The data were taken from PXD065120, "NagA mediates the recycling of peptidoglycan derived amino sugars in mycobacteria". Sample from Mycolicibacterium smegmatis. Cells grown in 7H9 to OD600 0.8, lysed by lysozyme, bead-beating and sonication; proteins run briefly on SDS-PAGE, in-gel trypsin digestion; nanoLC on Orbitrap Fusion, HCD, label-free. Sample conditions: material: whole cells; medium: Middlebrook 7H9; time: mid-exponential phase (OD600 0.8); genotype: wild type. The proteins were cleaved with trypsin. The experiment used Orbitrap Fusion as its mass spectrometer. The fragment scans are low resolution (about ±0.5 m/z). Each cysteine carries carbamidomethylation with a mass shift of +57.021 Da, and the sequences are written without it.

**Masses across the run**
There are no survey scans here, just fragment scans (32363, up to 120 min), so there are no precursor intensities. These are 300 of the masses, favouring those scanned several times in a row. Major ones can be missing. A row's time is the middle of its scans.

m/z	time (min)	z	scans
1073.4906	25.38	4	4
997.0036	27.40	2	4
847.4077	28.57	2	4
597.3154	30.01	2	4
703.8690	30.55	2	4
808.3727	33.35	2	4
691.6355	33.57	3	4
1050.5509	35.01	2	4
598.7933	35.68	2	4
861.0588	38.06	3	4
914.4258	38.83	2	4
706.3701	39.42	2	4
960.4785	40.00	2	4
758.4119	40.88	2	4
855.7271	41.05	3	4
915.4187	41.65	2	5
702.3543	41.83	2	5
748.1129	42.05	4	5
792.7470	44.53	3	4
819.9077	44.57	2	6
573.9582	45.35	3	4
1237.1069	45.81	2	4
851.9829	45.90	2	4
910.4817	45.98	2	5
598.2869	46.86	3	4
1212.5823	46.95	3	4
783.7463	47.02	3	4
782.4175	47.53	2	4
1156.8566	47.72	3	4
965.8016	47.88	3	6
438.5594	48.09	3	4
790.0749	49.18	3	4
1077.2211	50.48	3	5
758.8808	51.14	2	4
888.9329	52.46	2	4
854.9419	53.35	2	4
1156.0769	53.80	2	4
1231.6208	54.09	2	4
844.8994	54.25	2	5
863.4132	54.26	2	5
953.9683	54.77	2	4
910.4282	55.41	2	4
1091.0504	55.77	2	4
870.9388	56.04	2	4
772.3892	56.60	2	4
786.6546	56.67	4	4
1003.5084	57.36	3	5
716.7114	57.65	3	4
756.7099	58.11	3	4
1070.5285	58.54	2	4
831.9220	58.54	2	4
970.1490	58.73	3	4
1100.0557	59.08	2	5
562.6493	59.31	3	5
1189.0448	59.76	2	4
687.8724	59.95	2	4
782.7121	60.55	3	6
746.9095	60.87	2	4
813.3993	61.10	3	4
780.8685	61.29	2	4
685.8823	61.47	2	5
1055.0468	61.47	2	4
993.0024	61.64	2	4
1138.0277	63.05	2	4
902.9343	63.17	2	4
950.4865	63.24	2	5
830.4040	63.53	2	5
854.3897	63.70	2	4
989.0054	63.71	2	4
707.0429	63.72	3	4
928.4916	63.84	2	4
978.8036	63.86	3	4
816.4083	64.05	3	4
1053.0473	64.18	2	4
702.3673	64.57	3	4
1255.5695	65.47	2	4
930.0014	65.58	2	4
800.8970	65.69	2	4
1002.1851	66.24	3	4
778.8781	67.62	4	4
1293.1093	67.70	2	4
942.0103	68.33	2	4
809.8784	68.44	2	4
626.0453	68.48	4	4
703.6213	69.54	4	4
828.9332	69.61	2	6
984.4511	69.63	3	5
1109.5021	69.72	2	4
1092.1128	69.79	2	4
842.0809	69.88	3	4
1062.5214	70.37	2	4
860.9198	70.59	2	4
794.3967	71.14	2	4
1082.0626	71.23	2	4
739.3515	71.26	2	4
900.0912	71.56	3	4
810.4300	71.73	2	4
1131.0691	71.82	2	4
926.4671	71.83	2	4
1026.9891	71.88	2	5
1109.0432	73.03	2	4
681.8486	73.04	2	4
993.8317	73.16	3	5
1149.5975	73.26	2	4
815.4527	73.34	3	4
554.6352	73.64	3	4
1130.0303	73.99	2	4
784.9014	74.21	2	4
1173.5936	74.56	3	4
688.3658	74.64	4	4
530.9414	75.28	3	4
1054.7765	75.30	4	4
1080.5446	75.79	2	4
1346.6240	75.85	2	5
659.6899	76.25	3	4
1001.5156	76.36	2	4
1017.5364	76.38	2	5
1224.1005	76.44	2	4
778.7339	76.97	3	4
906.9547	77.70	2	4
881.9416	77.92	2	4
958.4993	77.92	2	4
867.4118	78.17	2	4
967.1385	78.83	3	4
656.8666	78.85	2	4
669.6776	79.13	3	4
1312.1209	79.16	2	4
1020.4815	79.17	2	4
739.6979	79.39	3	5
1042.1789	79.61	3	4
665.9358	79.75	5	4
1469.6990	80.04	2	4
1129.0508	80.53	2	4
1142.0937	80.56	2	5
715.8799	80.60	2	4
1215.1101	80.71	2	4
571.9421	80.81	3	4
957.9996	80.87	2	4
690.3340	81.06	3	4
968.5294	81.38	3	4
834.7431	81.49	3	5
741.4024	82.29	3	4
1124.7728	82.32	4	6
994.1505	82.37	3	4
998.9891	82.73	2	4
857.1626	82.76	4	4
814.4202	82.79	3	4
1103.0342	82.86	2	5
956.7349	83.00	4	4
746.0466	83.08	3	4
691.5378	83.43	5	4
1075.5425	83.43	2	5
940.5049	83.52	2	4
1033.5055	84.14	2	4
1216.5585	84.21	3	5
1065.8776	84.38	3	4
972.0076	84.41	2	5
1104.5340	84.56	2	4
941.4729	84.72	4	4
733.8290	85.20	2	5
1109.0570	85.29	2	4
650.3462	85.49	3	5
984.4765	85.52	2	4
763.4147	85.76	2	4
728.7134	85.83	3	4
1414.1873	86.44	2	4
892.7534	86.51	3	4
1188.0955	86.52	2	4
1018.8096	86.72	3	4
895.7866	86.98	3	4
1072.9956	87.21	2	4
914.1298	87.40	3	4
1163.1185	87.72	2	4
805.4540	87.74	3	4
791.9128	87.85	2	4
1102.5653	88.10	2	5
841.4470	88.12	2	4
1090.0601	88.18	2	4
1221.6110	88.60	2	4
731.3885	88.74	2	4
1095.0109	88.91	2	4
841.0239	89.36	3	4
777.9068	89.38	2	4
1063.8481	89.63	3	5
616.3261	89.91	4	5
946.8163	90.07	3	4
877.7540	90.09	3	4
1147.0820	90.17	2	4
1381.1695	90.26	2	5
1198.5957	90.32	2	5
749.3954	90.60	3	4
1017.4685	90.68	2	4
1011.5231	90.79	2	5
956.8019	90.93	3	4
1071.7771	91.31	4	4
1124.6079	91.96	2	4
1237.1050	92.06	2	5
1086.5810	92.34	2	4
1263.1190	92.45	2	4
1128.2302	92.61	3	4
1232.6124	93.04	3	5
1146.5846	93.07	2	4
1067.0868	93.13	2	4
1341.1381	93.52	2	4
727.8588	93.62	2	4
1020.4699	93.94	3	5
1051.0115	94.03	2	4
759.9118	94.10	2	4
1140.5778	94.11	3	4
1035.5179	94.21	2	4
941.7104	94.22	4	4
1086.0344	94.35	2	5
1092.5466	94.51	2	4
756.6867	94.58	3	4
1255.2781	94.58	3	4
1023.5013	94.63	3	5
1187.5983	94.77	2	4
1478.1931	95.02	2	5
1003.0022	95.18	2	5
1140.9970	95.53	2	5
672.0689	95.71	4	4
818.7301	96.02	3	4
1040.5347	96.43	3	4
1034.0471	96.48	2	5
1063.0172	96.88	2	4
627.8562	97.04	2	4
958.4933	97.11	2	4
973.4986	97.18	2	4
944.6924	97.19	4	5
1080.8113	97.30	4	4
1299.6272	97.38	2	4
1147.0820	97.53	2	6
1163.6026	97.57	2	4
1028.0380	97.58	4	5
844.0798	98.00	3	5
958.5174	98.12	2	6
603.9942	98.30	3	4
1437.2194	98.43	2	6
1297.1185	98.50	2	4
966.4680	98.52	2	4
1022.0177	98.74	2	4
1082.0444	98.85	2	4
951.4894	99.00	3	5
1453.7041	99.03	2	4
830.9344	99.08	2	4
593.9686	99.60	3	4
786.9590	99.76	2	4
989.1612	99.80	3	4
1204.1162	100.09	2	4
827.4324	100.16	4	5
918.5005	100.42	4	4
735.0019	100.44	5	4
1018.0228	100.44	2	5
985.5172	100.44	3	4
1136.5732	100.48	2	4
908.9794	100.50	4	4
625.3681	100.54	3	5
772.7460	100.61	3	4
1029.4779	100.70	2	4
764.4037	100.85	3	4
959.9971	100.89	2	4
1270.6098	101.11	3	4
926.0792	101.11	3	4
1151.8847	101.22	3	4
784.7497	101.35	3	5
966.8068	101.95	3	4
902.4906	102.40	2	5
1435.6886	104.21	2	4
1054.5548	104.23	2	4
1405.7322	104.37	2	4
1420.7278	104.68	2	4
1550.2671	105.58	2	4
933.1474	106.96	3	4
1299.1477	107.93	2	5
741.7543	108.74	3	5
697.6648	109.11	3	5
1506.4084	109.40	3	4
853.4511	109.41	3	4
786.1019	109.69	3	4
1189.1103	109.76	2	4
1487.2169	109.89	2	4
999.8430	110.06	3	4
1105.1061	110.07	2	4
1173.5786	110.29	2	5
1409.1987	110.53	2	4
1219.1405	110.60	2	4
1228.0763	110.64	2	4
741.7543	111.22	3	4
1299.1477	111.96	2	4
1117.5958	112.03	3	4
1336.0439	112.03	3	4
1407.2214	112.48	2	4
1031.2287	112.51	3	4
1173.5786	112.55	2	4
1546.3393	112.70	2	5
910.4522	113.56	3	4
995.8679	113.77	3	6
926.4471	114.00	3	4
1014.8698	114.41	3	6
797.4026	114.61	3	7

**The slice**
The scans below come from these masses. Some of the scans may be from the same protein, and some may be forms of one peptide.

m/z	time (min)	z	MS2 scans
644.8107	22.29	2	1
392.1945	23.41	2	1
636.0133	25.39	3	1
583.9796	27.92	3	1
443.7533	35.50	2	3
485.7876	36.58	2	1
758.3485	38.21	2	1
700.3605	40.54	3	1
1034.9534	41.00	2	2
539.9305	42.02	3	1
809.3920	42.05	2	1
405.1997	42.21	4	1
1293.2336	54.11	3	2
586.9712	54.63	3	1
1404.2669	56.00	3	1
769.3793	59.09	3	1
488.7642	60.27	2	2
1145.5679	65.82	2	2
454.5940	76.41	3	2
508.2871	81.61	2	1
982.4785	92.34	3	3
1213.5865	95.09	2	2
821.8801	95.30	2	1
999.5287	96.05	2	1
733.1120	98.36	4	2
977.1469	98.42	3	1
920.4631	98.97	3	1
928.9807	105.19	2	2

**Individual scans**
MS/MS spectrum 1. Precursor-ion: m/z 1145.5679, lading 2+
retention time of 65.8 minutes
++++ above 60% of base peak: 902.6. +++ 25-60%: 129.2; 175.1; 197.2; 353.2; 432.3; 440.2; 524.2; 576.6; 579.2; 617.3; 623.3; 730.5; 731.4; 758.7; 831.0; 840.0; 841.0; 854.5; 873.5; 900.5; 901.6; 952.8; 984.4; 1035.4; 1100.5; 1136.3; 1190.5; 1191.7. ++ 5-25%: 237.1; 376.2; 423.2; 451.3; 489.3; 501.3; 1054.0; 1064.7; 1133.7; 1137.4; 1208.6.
What each peak is:
* 175.1 = y1 +R
* 758.7 = y7
* 873.5 = y8 +D
* 1208.6 = y11 +YGD
* 451.3 = b4
* 579.2 = b5 +Q
* 854.5 = b8 +FGA
* 623.3 = b11^2 +PMY
* 902.6 = b17^2
* 1190.5 = y11-18
* 1191.7 = y11-17
* 423.2 = a4
* 1136.3 = prec-18^2
Candidates, best first: {"ILSHQFGAPMYGDDVATLQAR": "90%"}
Source protein: MurNAc-LAA domain-containing protein (MSMEI_6744, I7FPF9)

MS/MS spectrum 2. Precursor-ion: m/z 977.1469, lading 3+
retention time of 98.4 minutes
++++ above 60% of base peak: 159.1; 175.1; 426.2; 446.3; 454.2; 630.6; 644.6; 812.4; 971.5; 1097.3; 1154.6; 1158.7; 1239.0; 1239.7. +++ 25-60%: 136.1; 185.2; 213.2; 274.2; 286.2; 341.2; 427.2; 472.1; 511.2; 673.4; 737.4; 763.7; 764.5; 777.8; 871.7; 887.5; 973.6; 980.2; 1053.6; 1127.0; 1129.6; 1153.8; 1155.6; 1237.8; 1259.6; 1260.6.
What each peak is:
* 175.1 = y1 +R
* 446.3 = y4 +LAS
* 973.6 = y8
* 1097.3 = y20^2
* 1153.8 = y21^2 +I
* 1239.0 = y23^2 +GL
* 454.2 = b5
* 511.2 = b6 +G
* 737.4 = b8 +LI
* 1053.6 = b11 +MQG
* 644.6 = b13^2 +PH
* 777.8 = b16^2 +GPI
* 971.5 = prec-18^3
* 159.1 = immonium W
Candidates, best first: {"GGSDHGLIMQGPHGPISEADILWDLASR": "90%"}
Source protein: MurNAc-LAA domain-containing protein (MSMEI_6744, I7FPF9)

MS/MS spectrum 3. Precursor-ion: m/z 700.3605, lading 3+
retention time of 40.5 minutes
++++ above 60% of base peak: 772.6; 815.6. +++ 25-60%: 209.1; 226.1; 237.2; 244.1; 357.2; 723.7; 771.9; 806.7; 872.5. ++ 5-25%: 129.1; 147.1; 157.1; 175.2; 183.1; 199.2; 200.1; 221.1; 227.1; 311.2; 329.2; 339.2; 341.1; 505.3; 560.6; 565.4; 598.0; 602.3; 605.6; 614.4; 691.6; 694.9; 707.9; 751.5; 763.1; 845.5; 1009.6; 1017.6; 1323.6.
What each peak is:
* 147.1 = y1 +K
* 341.1 = y3 +GH
* 694.9 = y12^2
* 723.7 = y13^2 +G
* 771.9 = y14^2 +P
* 815.6 = y15^2 +S
* 244.1 = b2 +EN
* 357.2 = b3 +L
* 129.1 = y1-18
* 763.1 = y14-18^2
* 226.1 = b2-18
* 339.2 = b3-18
* 329.2 = a3
* 806.7 = b15^2 or y15-18^2
Candidates, best first: {"ENLISPGPSQYRPATFGHK": "99%"}
Source protein: Probable allantoicase (alc, I7FL39)

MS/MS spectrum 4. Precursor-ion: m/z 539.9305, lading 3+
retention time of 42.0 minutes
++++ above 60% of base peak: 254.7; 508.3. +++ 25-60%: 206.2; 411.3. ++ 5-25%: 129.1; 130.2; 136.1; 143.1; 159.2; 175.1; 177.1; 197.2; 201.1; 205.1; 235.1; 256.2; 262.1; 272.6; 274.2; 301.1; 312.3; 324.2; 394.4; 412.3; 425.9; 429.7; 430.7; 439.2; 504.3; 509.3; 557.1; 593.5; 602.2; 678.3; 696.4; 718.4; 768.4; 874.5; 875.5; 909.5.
What each peak is:
* 175.1 = y1 +R
* 274.2 = y2 +V
* 411.3 = y3 +H
* 206.2 = y3^2
* 508.3 = y4 +P
* 254.7 = y4^2
* 312.3 = y5^2 +D
* 425.9 = y7^2 +LN
* 602.2 = y10^2 +HTD
* 768.4 = b6
* 256.2 = y2-18
* 593.5 = y10-18^2
* 201.1 = a2
* 159.2 = immonium W
* 412.3 = y3 13C
* 509.3 = y4 13C
Candidates, best first: {"IDWHTDLNDPHVR": "99%"}
Source protein: Sulfurtransferase (MSMEG_1809, A0QTE3)

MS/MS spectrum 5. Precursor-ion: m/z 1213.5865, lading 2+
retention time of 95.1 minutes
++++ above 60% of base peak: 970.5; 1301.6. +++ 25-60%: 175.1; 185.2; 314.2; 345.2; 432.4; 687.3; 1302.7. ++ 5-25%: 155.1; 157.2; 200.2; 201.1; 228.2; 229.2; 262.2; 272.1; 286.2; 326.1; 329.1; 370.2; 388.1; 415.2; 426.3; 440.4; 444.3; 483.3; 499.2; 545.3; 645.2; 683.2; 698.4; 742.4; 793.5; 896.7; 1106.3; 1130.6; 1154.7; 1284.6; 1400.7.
What each peak is:
* 175.1 = y1 +R
* 345.2 = y3 +GL
* 432.4 = y4 +S
* 545.3 = y5 +L
* 687.3 = y7 +AA
* 970.5 = y10 +PGE
* 1130.6 = y11 +C
* 1301.6 = y13 +GN
* 1400.7 = y14 +V
* 185.2 = b2 +LA
* 314.2 = b3 +E
* 415.2 = y4-17
* 1284.6 = y13-17
* 698.4 = b7-18
* 286.2 = a3
* 157.2 = a2 or y1-18
* 1302.7 = y13 13C
Candidates, best first: {"LAEVDTSYFVGNCPGEAALSGLR": "99%"}
Source protein: Probable allantoicase (alc, I7FL39)

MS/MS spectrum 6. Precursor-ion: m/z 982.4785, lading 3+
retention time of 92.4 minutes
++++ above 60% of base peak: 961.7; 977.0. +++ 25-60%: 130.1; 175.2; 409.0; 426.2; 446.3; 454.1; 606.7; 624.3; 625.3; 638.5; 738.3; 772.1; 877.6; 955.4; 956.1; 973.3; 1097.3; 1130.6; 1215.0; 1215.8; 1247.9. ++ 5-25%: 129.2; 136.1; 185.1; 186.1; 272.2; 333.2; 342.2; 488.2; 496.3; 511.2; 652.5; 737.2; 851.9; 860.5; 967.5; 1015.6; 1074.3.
Against scan 2, this peptide measures about 15.99 Da heavier. The peaks in common include scan 2's b5, b6, y1 and y4. Shifted by that mass, divided by the ion's charge: that scan's b13^2 to 652.5.
What each peak is:
* 175.2 = y1 +R
* 333.2 = y3 +AS
* 446.3 = y4 +L
* 860.5 = y7 +LWD
* 967.5 = y18^2
* 877.6 = y24^3
* 454.1 = b5
* 511.2 = b6 +G
* 624.3 = b7 +L
* 652.5 = b13^2
* 185.1 = b3-17
* 426.2 = a5
* 737.2 = y20^3 or b8
Candidates, best first: {"GGSDHGLIM[Oxidation]QGPHGPISEADILWDLASR": "90%"}
Source protein: MurNAc-LAA domain-containing protein (MSMEI_6744, I7FPF9)

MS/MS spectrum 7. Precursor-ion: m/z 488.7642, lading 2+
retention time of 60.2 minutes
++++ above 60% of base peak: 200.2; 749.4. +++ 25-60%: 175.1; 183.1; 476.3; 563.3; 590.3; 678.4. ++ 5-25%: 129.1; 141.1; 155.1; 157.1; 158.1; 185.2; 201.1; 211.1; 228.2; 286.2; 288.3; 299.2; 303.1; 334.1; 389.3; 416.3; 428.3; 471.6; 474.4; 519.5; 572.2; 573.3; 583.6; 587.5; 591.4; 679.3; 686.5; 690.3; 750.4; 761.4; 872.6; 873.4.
What each peak is:
* 175.1 = y1 +R
* 303.1 = y2 +Q
* 416.3 = y3 +I
* 563.3 = y4 +F
* 678.4 = y5 +D
* 749.4 = y6 +A
* 228.2 = b2 +NL
* 299.2 = b3 +A
* 157.1 = y1-18
* 286.2 = y2-17
* 211.1 = b2-17
* 200.2 = a2
* 679.3 = y5 13C
* 750.4 = y6 13C
Candidates, best first: {"NLADFIQR": "99%"}
Source protein: MurNAc-LAA domain-containing protein (MSMEI_6744, I7FPF9)

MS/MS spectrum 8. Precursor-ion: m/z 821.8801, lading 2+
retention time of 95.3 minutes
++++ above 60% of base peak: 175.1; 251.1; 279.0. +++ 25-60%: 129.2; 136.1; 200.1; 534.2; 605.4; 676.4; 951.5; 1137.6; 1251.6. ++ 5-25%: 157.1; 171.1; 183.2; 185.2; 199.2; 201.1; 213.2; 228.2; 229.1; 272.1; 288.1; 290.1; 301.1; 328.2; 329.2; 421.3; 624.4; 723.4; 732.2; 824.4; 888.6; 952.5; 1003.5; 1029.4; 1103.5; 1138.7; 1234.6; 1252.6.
What each peak is:
* 175.1 = y1 +R
* 290.1 = y2 +D
* 421.3 = y3 +M
* 534.2 = y4 +L
* 605.4 = y5 +A
* 676.4 = y6 +A
* 951.5 = y8 +QF
* 1137.6 = y10 +GE
* 1251.6 = y11 +N
* 279.0 = b2 +DY
* 157.1 = y1-18
* 272.1 = y2-18
* 1234.6 = y11-17
* 251.1 = a2
* 136.1 = immonium Y
* 952.5 = y8 13C
* 1138.7 = y10 13C
* 1252.6 = y11 13C
Candidates, best first: {"DYINGEQFAALMDR": "99%"}
Source protein: Sulfurtransferase (MSMEG_1809, A0QTE3)

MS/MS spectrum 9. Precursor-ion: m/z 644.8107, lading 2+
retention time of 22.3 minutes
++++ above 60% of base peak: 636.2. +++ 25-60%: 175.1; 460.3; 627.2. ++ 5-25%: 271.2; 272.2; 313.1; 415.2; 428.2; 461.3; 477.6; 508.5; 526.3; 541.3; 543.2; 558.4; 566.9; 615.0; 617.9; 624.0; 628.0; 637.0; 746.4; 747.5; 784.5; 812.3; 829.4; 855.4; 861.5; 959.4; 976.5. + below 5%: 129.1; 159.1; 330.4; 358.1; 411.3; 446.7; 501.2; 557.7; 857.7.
What each peak is:
* 175.1 = y1 +R
* 460.3 = y3 +WV
* 746.4 = y6 +GND
* 861.5 = y7 +D
* 976.5 = y8 +D
* 566.9 = y9^2 +R
* 313.1 = b2 +RR
* 428.2 = b3 +D
* 543.2 = b4 +D
* 829.4 = b7 +GND
* 959.4 = y8-17
* 411.3 = b3-17
* 526.3 = b4-17
* 812.3 = b7-17
* 129.1 = a1
* 636.2 = prec-18^2
* 159.1 = immonium W
* 461.3 = y3 13C
* 747.5 = y6 13C
Candidates, best first: {"RRDDGNDWVR": "99%"}
Source protein: Probable allantoicase (alc, I7FL39)

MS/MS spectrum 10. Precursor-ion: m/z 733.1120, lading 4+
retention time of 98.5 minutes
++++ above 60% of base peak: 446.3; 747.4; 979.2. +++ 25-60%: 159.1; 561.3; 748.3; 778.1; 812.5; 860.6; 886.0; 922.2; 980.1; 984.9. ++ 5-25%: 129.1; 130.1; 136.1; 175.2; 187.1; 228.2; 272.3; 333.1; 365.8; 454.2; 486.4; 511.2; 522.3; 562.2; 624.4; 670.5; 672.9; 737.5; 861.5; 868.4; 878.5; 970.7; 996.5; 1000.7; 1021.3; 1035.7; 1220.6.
The same neutral mass as scan 2, at another charge and at about the same time. Recurring here: scan 2's b5, b6, b8, b16^2, y1 and y4.
What each peak is:
* 175.2 = y1 +R
* 333.1 = y3 +AS
* 446.3 = y4 +L
* 561.3 = y5 +D
* 747.4 = y6 +W
* 860.6 = y7 +L
* 454.2 = b5
* 511.2 = b6 +G
* 624.4 = b7 +L
* 737.5 = b8 +I
* 868.4 = b9 +M
* 996.5 = b10 +Q
* 672.9 = b14^2
* 778.1 = b16^2 +PI
* 886.0 = b18^2 +SE
* 979.2 = b20^2 +AD
* 1035.7 = b21^2 +I
* 812.5 = b17-18^2
* 159.1 = immonium W
* 748.3 = y6 13C
* 861.5 = y7 13C
Candidates, best first: {"GGSDHGLIMQGPHGPISEADILWDLASR": "99%"}
Source protein: MurNAc-LAA domain-containing protein (MSMEI_6744, I7FPF9)

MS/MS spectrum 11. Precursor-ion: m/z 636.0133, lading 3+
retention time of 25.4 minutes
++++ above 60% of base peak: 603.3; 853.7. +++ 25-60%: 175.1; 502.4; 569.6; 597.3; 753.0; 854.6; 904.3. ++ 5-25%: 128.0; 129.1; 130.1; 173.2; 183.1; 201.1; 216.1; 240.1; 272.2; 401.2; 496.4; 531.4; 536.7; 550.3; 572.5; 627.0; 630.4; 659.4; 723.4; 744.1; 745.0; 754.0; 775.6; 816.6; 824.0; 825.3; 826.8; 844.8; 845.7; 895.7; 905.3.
What each peak is:
* 175.1 = y1 +R
* 272.2 = y4^2 +LVR
* 753.0 = y12^2
* 502.4 = y12^3
* 531.4 = y13^3 +S
* 825.3 = y14^2 +G
* 550.3 = y14^3
* 853.7 = y15^2 +G
* 569.6 = y15^3
* 904.3 = y16^2 +T
* 603.3 = y16^3
* 201.1 = b2 +VT
* 627.0 = y10-18^2
* 744.1 = y12-18^2
* 183.1 = b2-18
* 240.1 = b3-18
* 173.2 = a2
* 630.4 = prec-18^3
Candidates, best first: {"VTGGSPHAIREEELVRR": "99%"}
Source protein: MurNAc-LAA domain-containing protein (MSMEI_6744, I7FPF9)

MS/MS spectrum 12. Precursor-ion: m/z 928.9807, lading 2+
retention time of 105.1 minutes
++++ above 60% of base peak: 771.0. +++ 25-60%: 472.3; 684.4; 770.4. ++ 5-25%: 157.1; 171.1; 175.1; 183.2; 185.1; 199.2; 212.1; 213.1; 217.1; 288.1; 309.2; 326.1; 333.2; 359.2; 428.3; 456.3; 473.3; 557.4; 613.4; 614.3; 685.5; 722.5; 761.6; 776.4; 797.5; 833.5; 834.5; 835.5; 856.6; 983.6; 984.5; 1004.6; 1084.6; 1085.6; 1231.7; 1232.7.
What each peak is:
* 175.1 = y1 +R
* 288.1 = y2 +L
* 359.2 = y3 +A
* 472.3 = y4 +L
* 684.4 = y6 +PD
* 797.5 = y7 +L
* 983.6 = y8 +W
* 1084.6 = y9 +T
* 1231.7 = y10 +F
* 770.4 = y13^2 +PPN
* 217.1 = b2 +SE
* 157.1 = y1-18
* 761.6 = y13-18^2
* 199.2 = b2-18
* 473.3 = y4 13C
* 685.5 = y6 13C
* 984.5 = y8 13C
* 1085.6 = y9 13C
Candidates, best first: {"SETPPNFTWLPDLALR": "99%"}
Source protein: Probable allantoicase (alc, I7FL39)

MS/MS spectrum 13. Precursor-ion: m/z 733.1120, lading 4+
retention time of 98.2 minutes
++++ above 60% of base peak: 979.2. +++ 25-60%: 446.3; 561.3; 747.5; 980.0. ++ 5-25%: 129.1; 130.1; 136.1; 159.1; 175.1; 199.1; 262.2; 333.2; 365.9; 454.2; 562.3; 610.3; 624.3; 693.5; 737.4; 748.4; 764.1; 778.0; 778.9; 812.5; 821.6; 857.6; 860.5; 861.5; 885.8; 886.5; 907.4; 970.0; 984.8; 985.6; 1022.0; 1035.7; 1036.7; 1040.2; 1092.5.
The same precursor as scan 10 and at about the same time. The peaks in common include scan 10's b20^2, b21^2, y1, y3, y4, y5, y6 and y7.
What each peak is:
* 175.1 = y1 +R
* 262.2 = y2 +S
* 333.2 = y3 +A
* 446.3 = y4 +L
* 561.3 = y5 +D
* 747.5 = y6 +W
* 860.5 = y7 +L
* 454.2 = b5
* 624.3 = b7 +GL
* 737.4 = b8 +I
* 778.0 = b16^2
* 821.6 = b17^2 +S
* 885.8 = b18^2 +E
* 979.2 = b20^2 +AD
* 1035.7 = b21^2 +I
* 812.5 = b17-18^2
* 970.0 = b20-18^2
* 159.1 = immonium W
* 562.3 = y5 13C
* 748.4 = y6 13C
* 861.5 = y7 13C
Candidates, best first: {"GGSDHGLIMQGPHGPISEADILWDLASR": "99%"}
Source protein: MurNAc-LAA domain-containing protein (MSMEI_6744, I7FPF9)

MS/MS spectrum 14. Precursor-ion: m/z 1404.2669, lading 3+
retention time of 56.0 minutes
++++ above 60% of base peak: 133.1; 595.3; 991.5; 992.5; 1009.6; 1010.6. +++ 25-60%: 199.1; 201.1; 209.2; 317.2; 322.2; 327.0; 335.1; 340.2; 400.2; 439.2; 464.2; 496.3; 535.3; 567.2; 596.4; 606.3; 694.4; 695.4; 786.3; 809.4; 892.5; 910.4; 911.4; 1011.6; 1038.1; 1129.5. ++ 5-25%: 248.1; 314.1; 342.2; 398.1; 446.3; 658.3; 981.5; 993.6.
What each peak is: no ion series assigned
Candidates, best first: unassigned

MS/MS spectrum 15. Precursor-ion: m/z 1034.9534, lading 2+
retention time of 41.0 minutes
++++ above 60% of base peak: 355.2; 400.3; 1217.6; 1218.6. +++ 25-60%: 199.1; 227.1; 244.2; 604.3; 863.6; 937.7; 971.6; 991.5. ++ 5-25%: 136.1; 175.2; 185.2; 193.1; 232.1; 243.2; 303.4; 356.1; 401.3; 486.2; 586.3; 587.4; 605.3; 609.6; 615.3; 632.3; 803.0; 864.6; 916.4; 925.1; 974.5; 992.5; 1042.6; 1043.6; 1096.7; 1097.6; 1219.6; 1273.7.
What each peak is:
* 175.2 = y1 +R
* 232.1 = y2 +G
* 303.4 = y3 +A
* 400.3 = y4 +P
* 586.3 = y6 +GE
* 863.6 = y9 +GGY
* 991.5 = y10 +Q
* 1217.6 = y12 +PE
* 609.6 = y12^2
* 925.1 = y18^2
* 632.3 = b6
* 974.5 = y10-17
* 803.0 = y16-18^2
* 615.3 = b6-17
* 193.1 = a2
* 604.3 = a6
* 136.1 = immonium Y
* 401.3 = y4 13C
* 864.6 = y9 13C
* 992.5 = y10 13C
Candidates, best first: {"GYPEQGGYPEQGGYGEPAGR": "99%"}
Source protein: FHA domain protein (MSMEG_0035, A0QNG7)

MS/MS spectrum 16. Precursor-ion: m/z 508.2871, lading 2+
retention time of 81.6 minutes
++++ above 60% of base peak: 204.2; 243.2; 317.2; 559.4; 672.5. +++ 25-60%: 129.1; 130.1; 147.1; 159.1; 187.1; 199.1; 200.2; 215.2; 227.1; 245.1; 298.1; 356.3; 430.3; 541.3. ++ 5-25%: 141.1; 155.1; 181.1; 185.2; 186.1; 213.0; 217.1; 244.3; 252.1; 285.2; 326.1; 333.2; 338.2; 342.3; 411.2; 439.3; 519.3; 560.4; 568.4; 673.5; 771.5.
What each peak is:
* 147.1 = y1 +K
* 204.2 = y2 +G
* 317.2 = y3 +L
* 430.3 = y4 +I
* 559.4 = y5 +E
* 672.5 = y6 +L
* 771.5 = y7 +V
* 245.1 = b2 +ED
* 129.1 = y1-18
* 186.1 = y2-18
* 187.1 = y2-17
* 541.3 = y5-18
* 227.1 = b2-18
* 326.1 = b3-18
* 439.3 = b4-18
* 217.1 = a2
* 560.4 = y5 13C
* 673.5 = y6 13C
Candidates, best first: {"EDVLEILGK": "99%"}
Source protein: Sulfurtransferase (MSMEG_1809, A0QTE3)

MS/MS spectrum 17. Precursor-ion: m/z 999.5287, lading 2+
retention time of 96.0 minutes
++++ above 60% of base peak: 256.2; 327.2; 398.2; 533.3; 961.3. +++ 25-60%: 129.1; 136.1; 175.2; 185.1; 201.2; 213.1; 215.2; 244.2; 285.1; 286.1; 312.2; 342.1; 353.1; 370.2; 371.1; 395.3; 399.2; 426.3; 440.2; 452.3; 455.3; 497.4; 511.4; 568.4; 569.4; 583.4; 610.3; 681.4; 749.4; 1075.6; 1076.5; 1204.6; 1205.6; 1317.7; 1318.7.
What each peak is:
* 175.2 = y1 +R
* 533.3 = y5
* 749.4 = y7 +TD
* 1075.6 = y10 +NPD
* 1204.6 = y11 +E
* 1317.7 = y12 +I
* 256.2 = b3 +AAL
* 327.2 = b4 +A
* 398.2 = b5 +A
* 511.4 = b6 +L
* 568.4 = b7 +G
* 681.4 = b8 +L
* 370.2 = a5
* 399.2 = b5 13C
* 1318.7 = y12 13C
Candidates, best first: {"AALAALGLIENPDTDLSTGR": "99%"}
Source protein: MurNAc-LAA domain-containing protein (MSMEI_6744, I7FPF9)

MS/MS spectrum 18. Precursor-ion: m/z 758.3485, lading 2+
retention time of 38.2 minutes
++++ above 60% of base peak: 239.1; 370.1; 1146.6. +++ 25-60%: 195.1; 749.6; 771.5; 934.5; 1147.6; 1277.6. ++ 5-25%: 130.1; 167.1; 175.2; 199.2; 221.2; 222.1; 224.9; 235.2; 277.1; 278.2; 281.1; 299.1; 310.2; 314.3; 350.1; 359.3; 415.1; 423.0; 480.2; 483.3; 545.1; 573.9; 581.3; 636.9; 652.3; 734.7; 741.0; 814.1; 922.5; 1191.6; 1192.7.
What each peak is:
* 175.2 = y1 +R
* 359.3 = y3 +AL
* 545.1 = y5 +EG
* 771.5 = y7 +PE
* 934.5 = y8 +Y
* 1146.6 = y10 +PD
* 573.9 = y10^2
* 1277.6 = y11 +M
* 239.1 = b2 +TH
* 370.1 = b3 +M
* 221.2 = b2-18
* 749.6 = prec-18^2
* 1147.6 = y10 13C
Candidates, best first: {"THMPDYPEEGALR": "99%"}
Source protein: Sulfurtransferase (MSMEG_1809, A0QTE3)

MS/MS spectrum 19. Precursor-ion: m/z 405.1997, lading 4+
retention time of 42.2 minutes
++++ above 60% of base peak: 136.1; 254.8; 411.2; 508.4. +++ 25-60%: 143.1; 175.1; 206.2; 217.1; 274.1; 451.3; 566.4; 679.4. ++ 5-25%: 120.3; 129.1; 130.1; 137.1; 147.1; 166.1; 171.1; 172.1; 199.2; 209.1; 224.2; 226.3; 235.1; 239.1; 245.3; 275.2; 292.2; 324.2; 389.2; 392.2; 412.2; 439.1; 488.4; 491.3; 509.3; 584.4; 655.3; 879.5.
Same neutral mass as scan 4, at another charge and at about the same time. The peaks in common include that scan's y1, y2, y3, y3^2, y4 and y4^2.
What each peak is:
* 175.1 = y1 +R
* 274.1 = y2 +V
* 411.2 = y3 +H
* 206.2 = y3^2
* 508.4 = y4 +P
* 254.8 = y4^2
* 491.3 = y4-17
* 412.2 = y3 13C
* 509.3 = y4 13C
Candidates, best first: {"IDWHTDLNDPHVR": "90%"}
Source protein: Sulfurtransferase (MSMEG_1809, A0QTE3)

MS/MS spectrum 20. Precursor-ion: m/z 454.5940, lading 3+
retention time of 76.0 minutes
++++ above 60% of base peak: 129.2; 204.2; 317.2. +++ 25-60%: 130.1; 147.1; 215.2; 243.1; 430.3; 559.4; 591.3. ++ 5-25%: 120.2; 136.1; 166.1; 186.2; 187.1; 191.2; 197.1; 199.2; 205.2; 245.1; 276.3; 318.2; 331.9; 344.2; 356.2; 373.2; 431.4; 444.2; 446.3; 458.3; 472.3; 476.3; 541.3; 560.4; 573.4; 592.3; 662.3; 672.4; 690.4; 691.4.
Against scan 16, the neutral mass is about 346.20 Da heavier. Recurring here: scan 16's y1, y2, y3, y4, y5 and y6. Shifted by that mass: that scan's b2 to 591.3 (b5 here).
What each peak is:
* 147.1 = y1 +K
* 204.2 = y2 +G
* 317.2 = y3 +L
* 430.3 = y4 +I
* 559.4 = y5 +E
* 672.4 = y6 +L
* 476.3 = b4
* 591.3 = b5 +D
* 690.4 = b6 +V
* 129.2 = y1-18
* 186.2 = y2-18
* 541.3 = y5-18
* 573.4 = b5-18
* 191.2 = a2
* 120.2 = immonium F
* 431.4 = y4 13C
* 560.4 = y5 13C
* 592.3 = b5 13C
* 691.4 = b6 13C
Candidates, best first: {"AFKEDVLEILGK": "99%"}
Source protein: Sulfurtransferase (MSMEG_1809, A0QTE3)

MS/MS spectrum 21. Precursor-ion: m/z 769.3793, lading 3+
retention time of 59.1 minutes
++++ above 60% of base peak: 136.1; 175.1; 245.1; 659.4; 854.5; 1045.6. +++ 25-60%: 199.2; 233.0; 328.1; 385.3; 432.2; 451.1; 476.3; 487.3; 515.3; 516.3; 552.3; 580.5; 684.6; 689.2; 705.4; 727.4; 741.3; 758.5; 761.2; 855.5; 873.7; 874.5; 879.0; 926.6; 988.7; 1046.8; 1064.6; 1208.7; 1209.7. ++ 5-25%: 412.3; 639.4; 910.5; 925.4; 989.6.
Compared with scan 1, this peptide measures about 15.99 Da heavier. Shared peaks include that scan's b8, y1, y7, y8 and y11. Moved by the same mass, divided by the ion's charge: scan 1's b17^2 to 910.5.
What each peak is:
* 175.1 = y1 +R
* 487.3 = y4 +LQA
* 659.4 = y6 +AT
* 758.5 = y7 +V
* 873.7 = y8 +D
* 988.7 = y9 +D
* 1045.6 = y10 +G
* 1208.7 = y11 +Y
* 854.5 = b8
* 476.3 = b9^2 +P
* 910.5 = b17^2
* 199.2 = a2
* 136.1 = immonium Y
* 855.5 = b8 13C
* 989.6 = y9 13C
* 1209.7 = y11 13C
Candidates, best first: {"ILSHQFGAPM[Oxidation]YGDDVATLQAR": "99%"}
Source protein: MurNAc-LAA domain-containing protein (MSMEI_6744, I7FPF9)

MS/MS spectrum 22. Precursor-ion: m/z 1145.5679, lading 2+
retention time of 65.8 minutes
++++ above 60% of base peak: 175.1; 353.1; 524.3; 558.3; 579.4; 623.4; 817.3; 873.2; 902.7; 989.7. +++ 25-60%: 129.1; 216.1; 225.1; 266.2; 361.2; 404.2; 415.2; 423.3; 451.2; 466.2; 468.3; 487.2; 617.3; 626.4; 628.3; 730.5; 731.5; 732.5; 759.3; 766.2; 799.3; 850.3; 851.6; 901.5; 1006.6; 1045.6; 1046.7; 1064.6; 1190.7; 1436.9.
Same precursor as scan 1 and at about the same time. Shared peaks include that scan's b4, b5, b11^2 and y1.
What each peak is:
* 175.1 = y1 +R
* 487.2 = y4 +LQA
* 1045.6 = y10
* 1436.9 = y13 +PMY
* 451.2 = b4
* 579.4 = b5 +Q
* 623.4 = b11^2
* 1064.6 = b10-18
Candidates, best first: {"ILSHQFGAPMYGDDVATLQAR": "90%"}
Source protein: MurNAc-LAA domain-containing protein (MSMEI_6744, I7FPF9)

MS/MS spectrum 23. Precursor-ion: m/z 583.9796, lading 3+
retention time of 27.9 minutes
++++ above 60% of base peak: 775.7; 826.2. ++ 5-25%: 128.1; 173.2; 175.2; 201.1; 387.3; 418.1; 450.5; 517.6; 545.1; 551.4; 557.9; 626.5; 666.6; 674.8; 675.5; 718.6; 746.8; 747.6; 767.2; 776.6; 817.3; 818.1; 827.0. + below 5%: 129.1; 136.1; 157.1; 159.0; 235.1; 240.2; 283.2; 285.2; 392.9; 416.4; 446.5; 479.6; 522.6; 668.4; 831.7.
Compared with scan 11, this peptide measures about 156.10 Da lighter. Recurring here: scan 11's b2 and y1. Moved by the same mass, divided by the ion's charge: scan 11's y12^2 to 674.8 (y11^2 here), y12^3 to 450.5 (y11^3 here), y14^2 to 746.8 (y13^2 here), y15^2 to 775.7 (y14^2 here), y15^3 to 517.6 (y14^3 here).
What each peak is:
* 175.2 = y1 +R
* 387.3 = y3 +LV
* 522.6 = y8^2
* 557.9 = y9^2 +A
* 626.5 = y10^2 +H
* 674.8 = y11^2 +P
* 450.5 = y11^3
* 718.6 = y12^2 +S
* 746.8 = y13^2 +G
* 775.7 = y14^2 +G
* 517.6 = y14^3
* 826.2 = y15^2 +T
* 551.4 = y15^3
* 201.1 = b2 +VT
* 157.1 = y1-18
* 240.2 = b3-18
* 173.2 = a2
* 817.3 = y15-18^2 or y15-17^2
Candidates, best first: {"VTGGSPHAIREEELVR": "99%"}
Source protein: MurNAc-LAA domain-containing protein (MSMEI_6744, I7FPF9)

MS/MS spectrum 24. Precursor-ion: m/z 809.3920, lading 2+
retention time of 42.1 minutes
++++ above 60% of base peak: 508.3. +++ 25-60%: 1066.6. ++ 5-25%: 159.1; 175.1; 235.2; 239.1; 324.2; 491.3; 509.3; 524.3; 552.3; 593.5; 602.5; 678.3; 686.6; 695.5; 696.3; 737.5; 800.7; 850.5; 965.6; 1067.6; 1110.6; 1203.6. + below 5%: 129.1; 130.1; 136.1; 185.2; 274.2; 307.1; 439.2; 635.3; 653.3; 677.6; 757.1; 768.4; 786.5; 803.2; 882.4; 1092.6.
The same neutral mass as scan 4, in a different charge state and at about the same time. The peaks in common include that scan's b6, y1, y2, y4 and y10^2.
What each peak is:
* 175.1 = y1 +R
* 274.2 = y2 +V
* 508.3 = y4 +PH
* 737.5 = y6 +ND
* 850.5 = y7 +L
* 965.6 = y8 +D
* 1066.6 = y9 +T
* 1203.6 = y10 +H
* 602.5 = y10^2
* 695.5 = y11^2 +W
* 552.3 = b4
* 653.3 = b5 +T
* 768.4 = b6 +D
* 1110.6 = b9 +LND
* 491.3 = y4-17
* 593.5 = y10-18^2
* 686.6 = y11-18^2
* 635.3 = b5-18
* 1092.6 = b9-18
* 524.3 = a4
* 800.7 = prec-18^2
* 159.1 = immonium W
* 509.3 = y4 13C
* 1067.6 = y9 13C
Candidates, best first: {"IDWHTDLNDPHVR": "99%"}
Source protein: Sulfurtransferase (MSMEG_1809, A0QTE3)

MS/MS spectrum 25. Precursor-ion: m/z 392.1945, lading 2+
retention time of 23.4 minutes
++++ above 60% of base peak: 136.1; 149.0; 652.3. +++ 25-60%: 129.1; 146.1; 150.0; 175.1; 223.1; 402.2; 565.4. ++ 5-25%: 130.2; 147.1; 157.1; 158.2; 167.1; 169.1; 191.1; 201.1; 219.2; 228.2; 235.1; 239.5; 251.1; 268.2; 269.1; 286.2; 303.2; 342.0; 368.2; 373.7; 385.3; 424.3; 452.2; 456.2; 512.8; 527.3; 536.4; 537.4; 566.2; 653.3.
What each peak is: no ion series assigned
Candidates, best first: no confident match

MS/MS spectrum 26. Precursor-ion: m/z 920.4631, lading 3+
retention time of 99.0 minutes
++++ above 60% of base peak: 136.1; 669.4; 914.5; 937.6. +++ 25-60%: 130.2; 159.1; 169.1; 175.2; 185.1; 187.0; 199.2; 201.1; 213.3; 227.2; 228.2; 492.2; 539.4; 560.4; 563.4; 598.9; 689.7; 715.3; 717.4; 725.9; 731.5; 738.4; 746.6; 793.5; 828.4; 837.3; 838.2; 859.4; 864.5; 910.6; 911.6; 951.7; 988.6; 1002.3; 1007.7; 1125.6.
What each peak is:
* 175.2 = y1 +R
* 560.4 = y5
* 746.6 = y7 +SV
* 859.4 = y8 +L
* 988.6 = y9 +E
* 1125.6 = y10 +H
* 669.4 = b12^2
* 725.9 = b13^2 +L
* 1007.7 = b18^2
* 914.5 = prec-18^3
Candidates, best first: {"NDRPTGTFTFAELLAHELSVEQAGR": "90%"}
Source protein: MurNAc-LAA domain-containing protein (MSMEI_6744, I7FPF9)

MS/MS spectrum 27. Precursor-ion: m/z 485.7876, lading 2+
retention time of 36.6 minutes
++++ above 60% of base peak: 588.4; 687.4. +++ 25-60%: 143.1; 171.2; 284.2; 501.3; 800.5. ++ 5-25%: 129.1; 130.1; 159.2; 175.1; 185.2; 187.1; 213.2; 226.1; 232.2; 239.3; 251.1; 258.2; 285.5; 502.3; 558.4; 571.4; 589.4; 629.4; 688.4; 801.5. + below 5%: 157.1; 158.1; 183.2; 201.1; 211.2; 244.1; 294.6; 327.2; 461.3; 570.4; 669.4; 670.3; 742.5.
What each peak is:
* 175.1 = y1 +R
* 501.3 = y4 +PQT
* 251.1 = y4^2
* 588.4 = y5 +S
* 687.4 = y6 +V
* 800.5 = y7 +L
* 171.2 = b2 +GL
* 284.2 = b3 +L
* 157.1 = y1-18
* 258.2 = y2-18
* 570.4 = y5-18
* 571.4 = y5-17
* 669.4 = y6-18
* 143.1 = a2
* 502.3 = y4 13C
* 589.4 = y5 13C
* 688.4 = y6 13C
* 801.5 = y7 13C
Candidates, best first: {"GLLVSPQTR": "99%"}
Source protein: MurNAc-LAA domain-containing protein (MSMEI_6744, I7FPF9)

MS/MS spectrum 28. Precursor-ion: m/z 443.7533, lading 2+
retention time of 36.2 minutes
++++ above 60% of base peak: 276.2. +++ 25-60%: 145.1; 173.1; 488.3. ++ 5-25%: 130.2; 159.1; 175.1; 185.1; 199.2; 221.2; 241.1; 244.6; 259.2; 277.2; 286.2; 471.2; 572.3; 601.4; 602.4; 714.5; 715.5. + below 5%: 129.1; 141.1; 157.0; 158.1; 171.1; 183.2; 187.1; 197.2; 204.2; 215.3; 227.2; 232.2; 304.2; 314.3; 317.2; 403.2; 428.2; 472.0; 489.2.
What each peak is:
* 175.1 = y1 +R
* 276.2 = y2 +T
* 488.3 = y4 +PD
* 244.6 = y4^2
* 601.4 = y5 +L
* 714.5 = y6 +L
* 173.1 = b2 +TA
* 286.2 = b3 +L
* 157.0 = y1-18
* 259.2 = y2-17
* 471.2 = y4-17
* 145.1 = a2
* 472.0 = y4-17 13C
* 489.2 = y4 13C
* 602.4 = y5 13C
* 715.5 = y6 13C
Candidates, best first: {"TALLPDTR": "99%"}
Source protein: Probable allantoicase (alc, I7FL39)

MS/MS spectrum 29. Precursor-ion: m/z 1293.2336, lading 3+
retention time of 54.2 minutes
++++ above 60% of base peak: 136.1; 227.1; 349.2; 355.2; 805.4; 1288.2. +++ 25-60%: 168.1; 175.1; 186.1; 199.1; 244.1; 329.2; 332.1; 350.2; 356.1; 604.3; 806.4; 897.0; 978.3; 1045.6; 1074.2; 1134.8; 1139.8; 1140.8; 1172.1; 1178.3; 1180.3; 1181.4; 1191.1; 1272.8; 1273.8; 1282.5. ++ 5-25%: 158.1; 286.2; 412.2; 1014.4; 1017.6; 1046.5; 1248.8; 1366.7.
What each peak is:
* 175.1 = y1 +R
* 329.2 = y3 +PG
* 805.4 = y7
* 1017.6 = y9 +PD
* 1272.8 = y24^2
* 186.1 = b2 +QG
* 349.2 = b3 +Y
* 168.1 = b2-18
* 332.1 = b3-17
* 158.1 = a2 or y1-17
* 136.1 = immonium Y
* 806.4 = y7 13C
Candidates, best first: {"QGYPEQGGYPEQGGYGGQAYGRPDYGQPDYGQQPGR": "60%"}
Source protein: FHA domain protein (MSMEG_0035, A0QNG7), if the peptide is right

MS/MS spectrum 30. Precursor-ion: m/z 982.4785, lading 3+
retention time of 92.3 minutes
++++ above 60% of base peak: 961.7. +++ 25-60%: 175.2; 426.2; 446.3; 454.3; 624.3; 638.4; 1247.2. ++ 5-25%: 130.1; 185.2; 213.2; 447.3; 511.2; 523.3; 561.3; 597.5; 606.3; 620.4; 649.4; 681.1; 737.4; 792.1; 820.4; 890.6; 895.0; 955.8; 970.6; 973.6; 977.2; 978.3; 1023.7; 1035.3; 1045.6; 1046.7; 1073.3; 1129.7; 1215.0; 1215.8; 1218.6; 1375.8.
The same precursor as scan 6 and at about the same time. Recurring here: scan 6's b5, b6, b7, y1 and y4.
What each peak is:
* 175.2 = y1 +R
* 446.3 = y4 +LAS
* 561.3 = y5 +D
* 973.6 = y8 +ILW
* 1375.8 = y12
* 890.6 = y16^2
* 1218.6 = y22^2
* 454.3 = b5
* 511.2 = b6 +G
* 624.3 = b7 +L
* 737.4 = b8 +I
* 681.1 = b14^2
* 606.3 = b7-18
* 820.4 = b17-18^2
* 426.2 = a5
* 620.4 = b19^3 or y17-18^3
Candidates, best first: {"GGSDHGLIM[Oxidation]QGPHGPISEADILWDLASR": "90%"}
Source protein: MurNAc-LAA domain-containing protein (MSMEI_6744, I7FPF9)

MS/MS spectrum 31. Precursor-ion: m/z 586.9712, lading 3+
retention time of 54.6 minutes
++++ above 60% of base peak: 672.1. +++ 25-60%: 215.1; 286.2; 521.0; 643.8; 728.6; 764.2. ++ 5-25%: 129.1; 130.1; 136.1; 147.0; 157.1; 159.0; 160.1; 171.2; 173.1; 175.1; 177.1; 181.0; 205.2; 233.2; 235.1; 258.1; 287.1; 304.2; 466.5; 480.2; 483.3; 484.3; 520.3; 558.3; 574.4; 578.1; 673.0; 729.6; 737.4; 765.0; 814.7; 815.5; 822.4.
What each peak is:
* 175.1 = y1 +R
* 483.3 = y4 +PPN
* 520.3 = y9^2
* 578.1 = y10^2 +D
* 643.8 = y11^2 +M
* 672.1 = y12^2 +G
* 728.6 = y13^2 +I
* 764.2 = y14^2 +A
* 814.7 = y15^2 +T
* 233.2 = b2 +MT
* 304.2 = b3 +A
* 157.1 = y1-18
* 822.4 = y7-17
* 215.1 = b2-18
* 286.2 = b3-18
* 205.2 = a2
Candidates, best first: {"MTAIGMDTVLSRPPNR": "99%"}
Source protein: MurNAc-LAA domain-containing protein (MSMEI_6744, I7FPF9)

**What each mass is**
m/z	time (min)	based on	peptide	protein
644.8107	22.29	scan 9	RRDDGNDWVR	alc
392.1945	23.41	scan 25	no label	-
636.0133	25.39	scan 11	VTGGSPHAIREEELVRR	MurNAc-LAA domain-containing protein (I7FPF9)
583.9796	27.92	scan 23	VTGGSPHAIREEELVR	MurNAc-LAA domain-containing protein (I7FPF9)
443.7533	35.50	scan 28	TALLPDTR	alc
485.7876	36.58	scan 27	GLLVSPQTR	MurNAc-LAA domain-containing protein (I7FPF9)
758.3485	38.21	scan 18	THMPDYPEEGALR	Sulfurtransferase (A0QTE3)
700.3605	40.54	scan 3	ENLISPGPSQYRPATFGHK	alc
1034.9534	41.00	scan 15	GYPEQGGYPEQGGYGEPAGR	FHA domain protein (A0QNG7)
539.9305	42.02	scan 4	IDWHTDLNDPHVR	Sulfurtransferase (A0QTE3)
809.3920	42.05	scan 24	IDWHTDLNDPHVR	Sulfurtransferase (A0QTE3)
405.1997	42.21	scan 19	IDWHTDLNDPHVR	Sulfurtransferase (A0QTE3)
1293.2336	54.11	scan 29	QGYPEQGGYPEQGGYGGQAYGRPDYGQPDYGQQPGR (uncertain)	FHA domain protein (A0QNG7), if the peptide is right
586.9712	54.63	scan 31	MTAIGMDTVLSRPPNR	MurNAc-LAA domain-containing protein (I7FPF9)
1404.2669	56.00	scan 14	no label	-
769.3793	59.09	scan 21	ILSHQFGAPM[Oxidation]YGDDVATLQAR	MurNAc-LAA domain-containing protein (I7FPF9)
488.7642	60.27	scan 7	NLADFIQR	MurNAc-LAA domain-containing protein (I7FPF9)
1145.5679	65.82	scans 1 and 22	ILSHQFGAPMYGDDVATLQAR	MurNAc-LAA domain-containing protein (I7FPF9)
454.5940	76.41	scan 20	AFKEDVLEILGK	Sulfurtransferase (A0QTE3)
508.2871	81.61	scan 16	EDVLEILGK	Sulfurtransferase (A0QTE3)
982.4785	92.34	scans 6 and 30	GGSDHGLIM[Oxidation]QGPHGPISEADILWDLASR	MurNAc-LAA domain-containing protein (I7FPF9)
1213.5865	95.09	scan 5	LAEVDTSYFVGNCPGEAALSGLR	alc
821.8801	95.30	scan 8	DYINGEQFAALMDR	Sulfurtransferase (A0QTE3)
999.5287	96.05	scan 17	AALAALGLIENPDTDLSTGR	MurNAc-LAA domain-containing protein (I7FPF9)
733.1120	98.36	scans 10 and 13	GGSDHGLIMQGPHGPISEADILWDLASR	MurNAc-LAA domain-containing protein (I7FPF9)
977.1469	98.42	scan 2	GGSDHGLIMQGPHGPISEADILWDLASR	MurNAc-LAA domain-containing protein (I7FPF9)
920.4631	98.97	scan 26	NDRPTGTFTFAELLAHELSVEQAGR	MurNAc-LAA domain-containing protein (I7FPF9)
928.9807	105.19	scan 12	SETPPNFTWLPDLALR	alc

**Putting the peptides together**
- Scans 1, 2, 6, 7, 10, 11, 13, 17, 21, 22, 23, 26, 27, 30 and 31: 9 peptides of MurNAc-LAA domain-containing protein (MSMEI_6744, I7FPF9). These scans cover residues 28-47, 96-116, 169-185, 202-229, 234-249, 302-309, 352-360 and 380-404 of its 406 residues.
- Scans 3, 5, 9, 12 and 28: 5 peptides of Probable allantoicase (alc, I7FL39). These scans cover residues 2-17, 35-53, 225-234, 245-267 and 279-286 of its 320 residues.
- Scans 4, 8, 16, 18, 19, 20 and 24: 5 peptides of Sulfurtransferase (MSMEG_1809, A0QTE3). These scans cover residues 58-84, 160-171 and 188-200 of its 295 residues.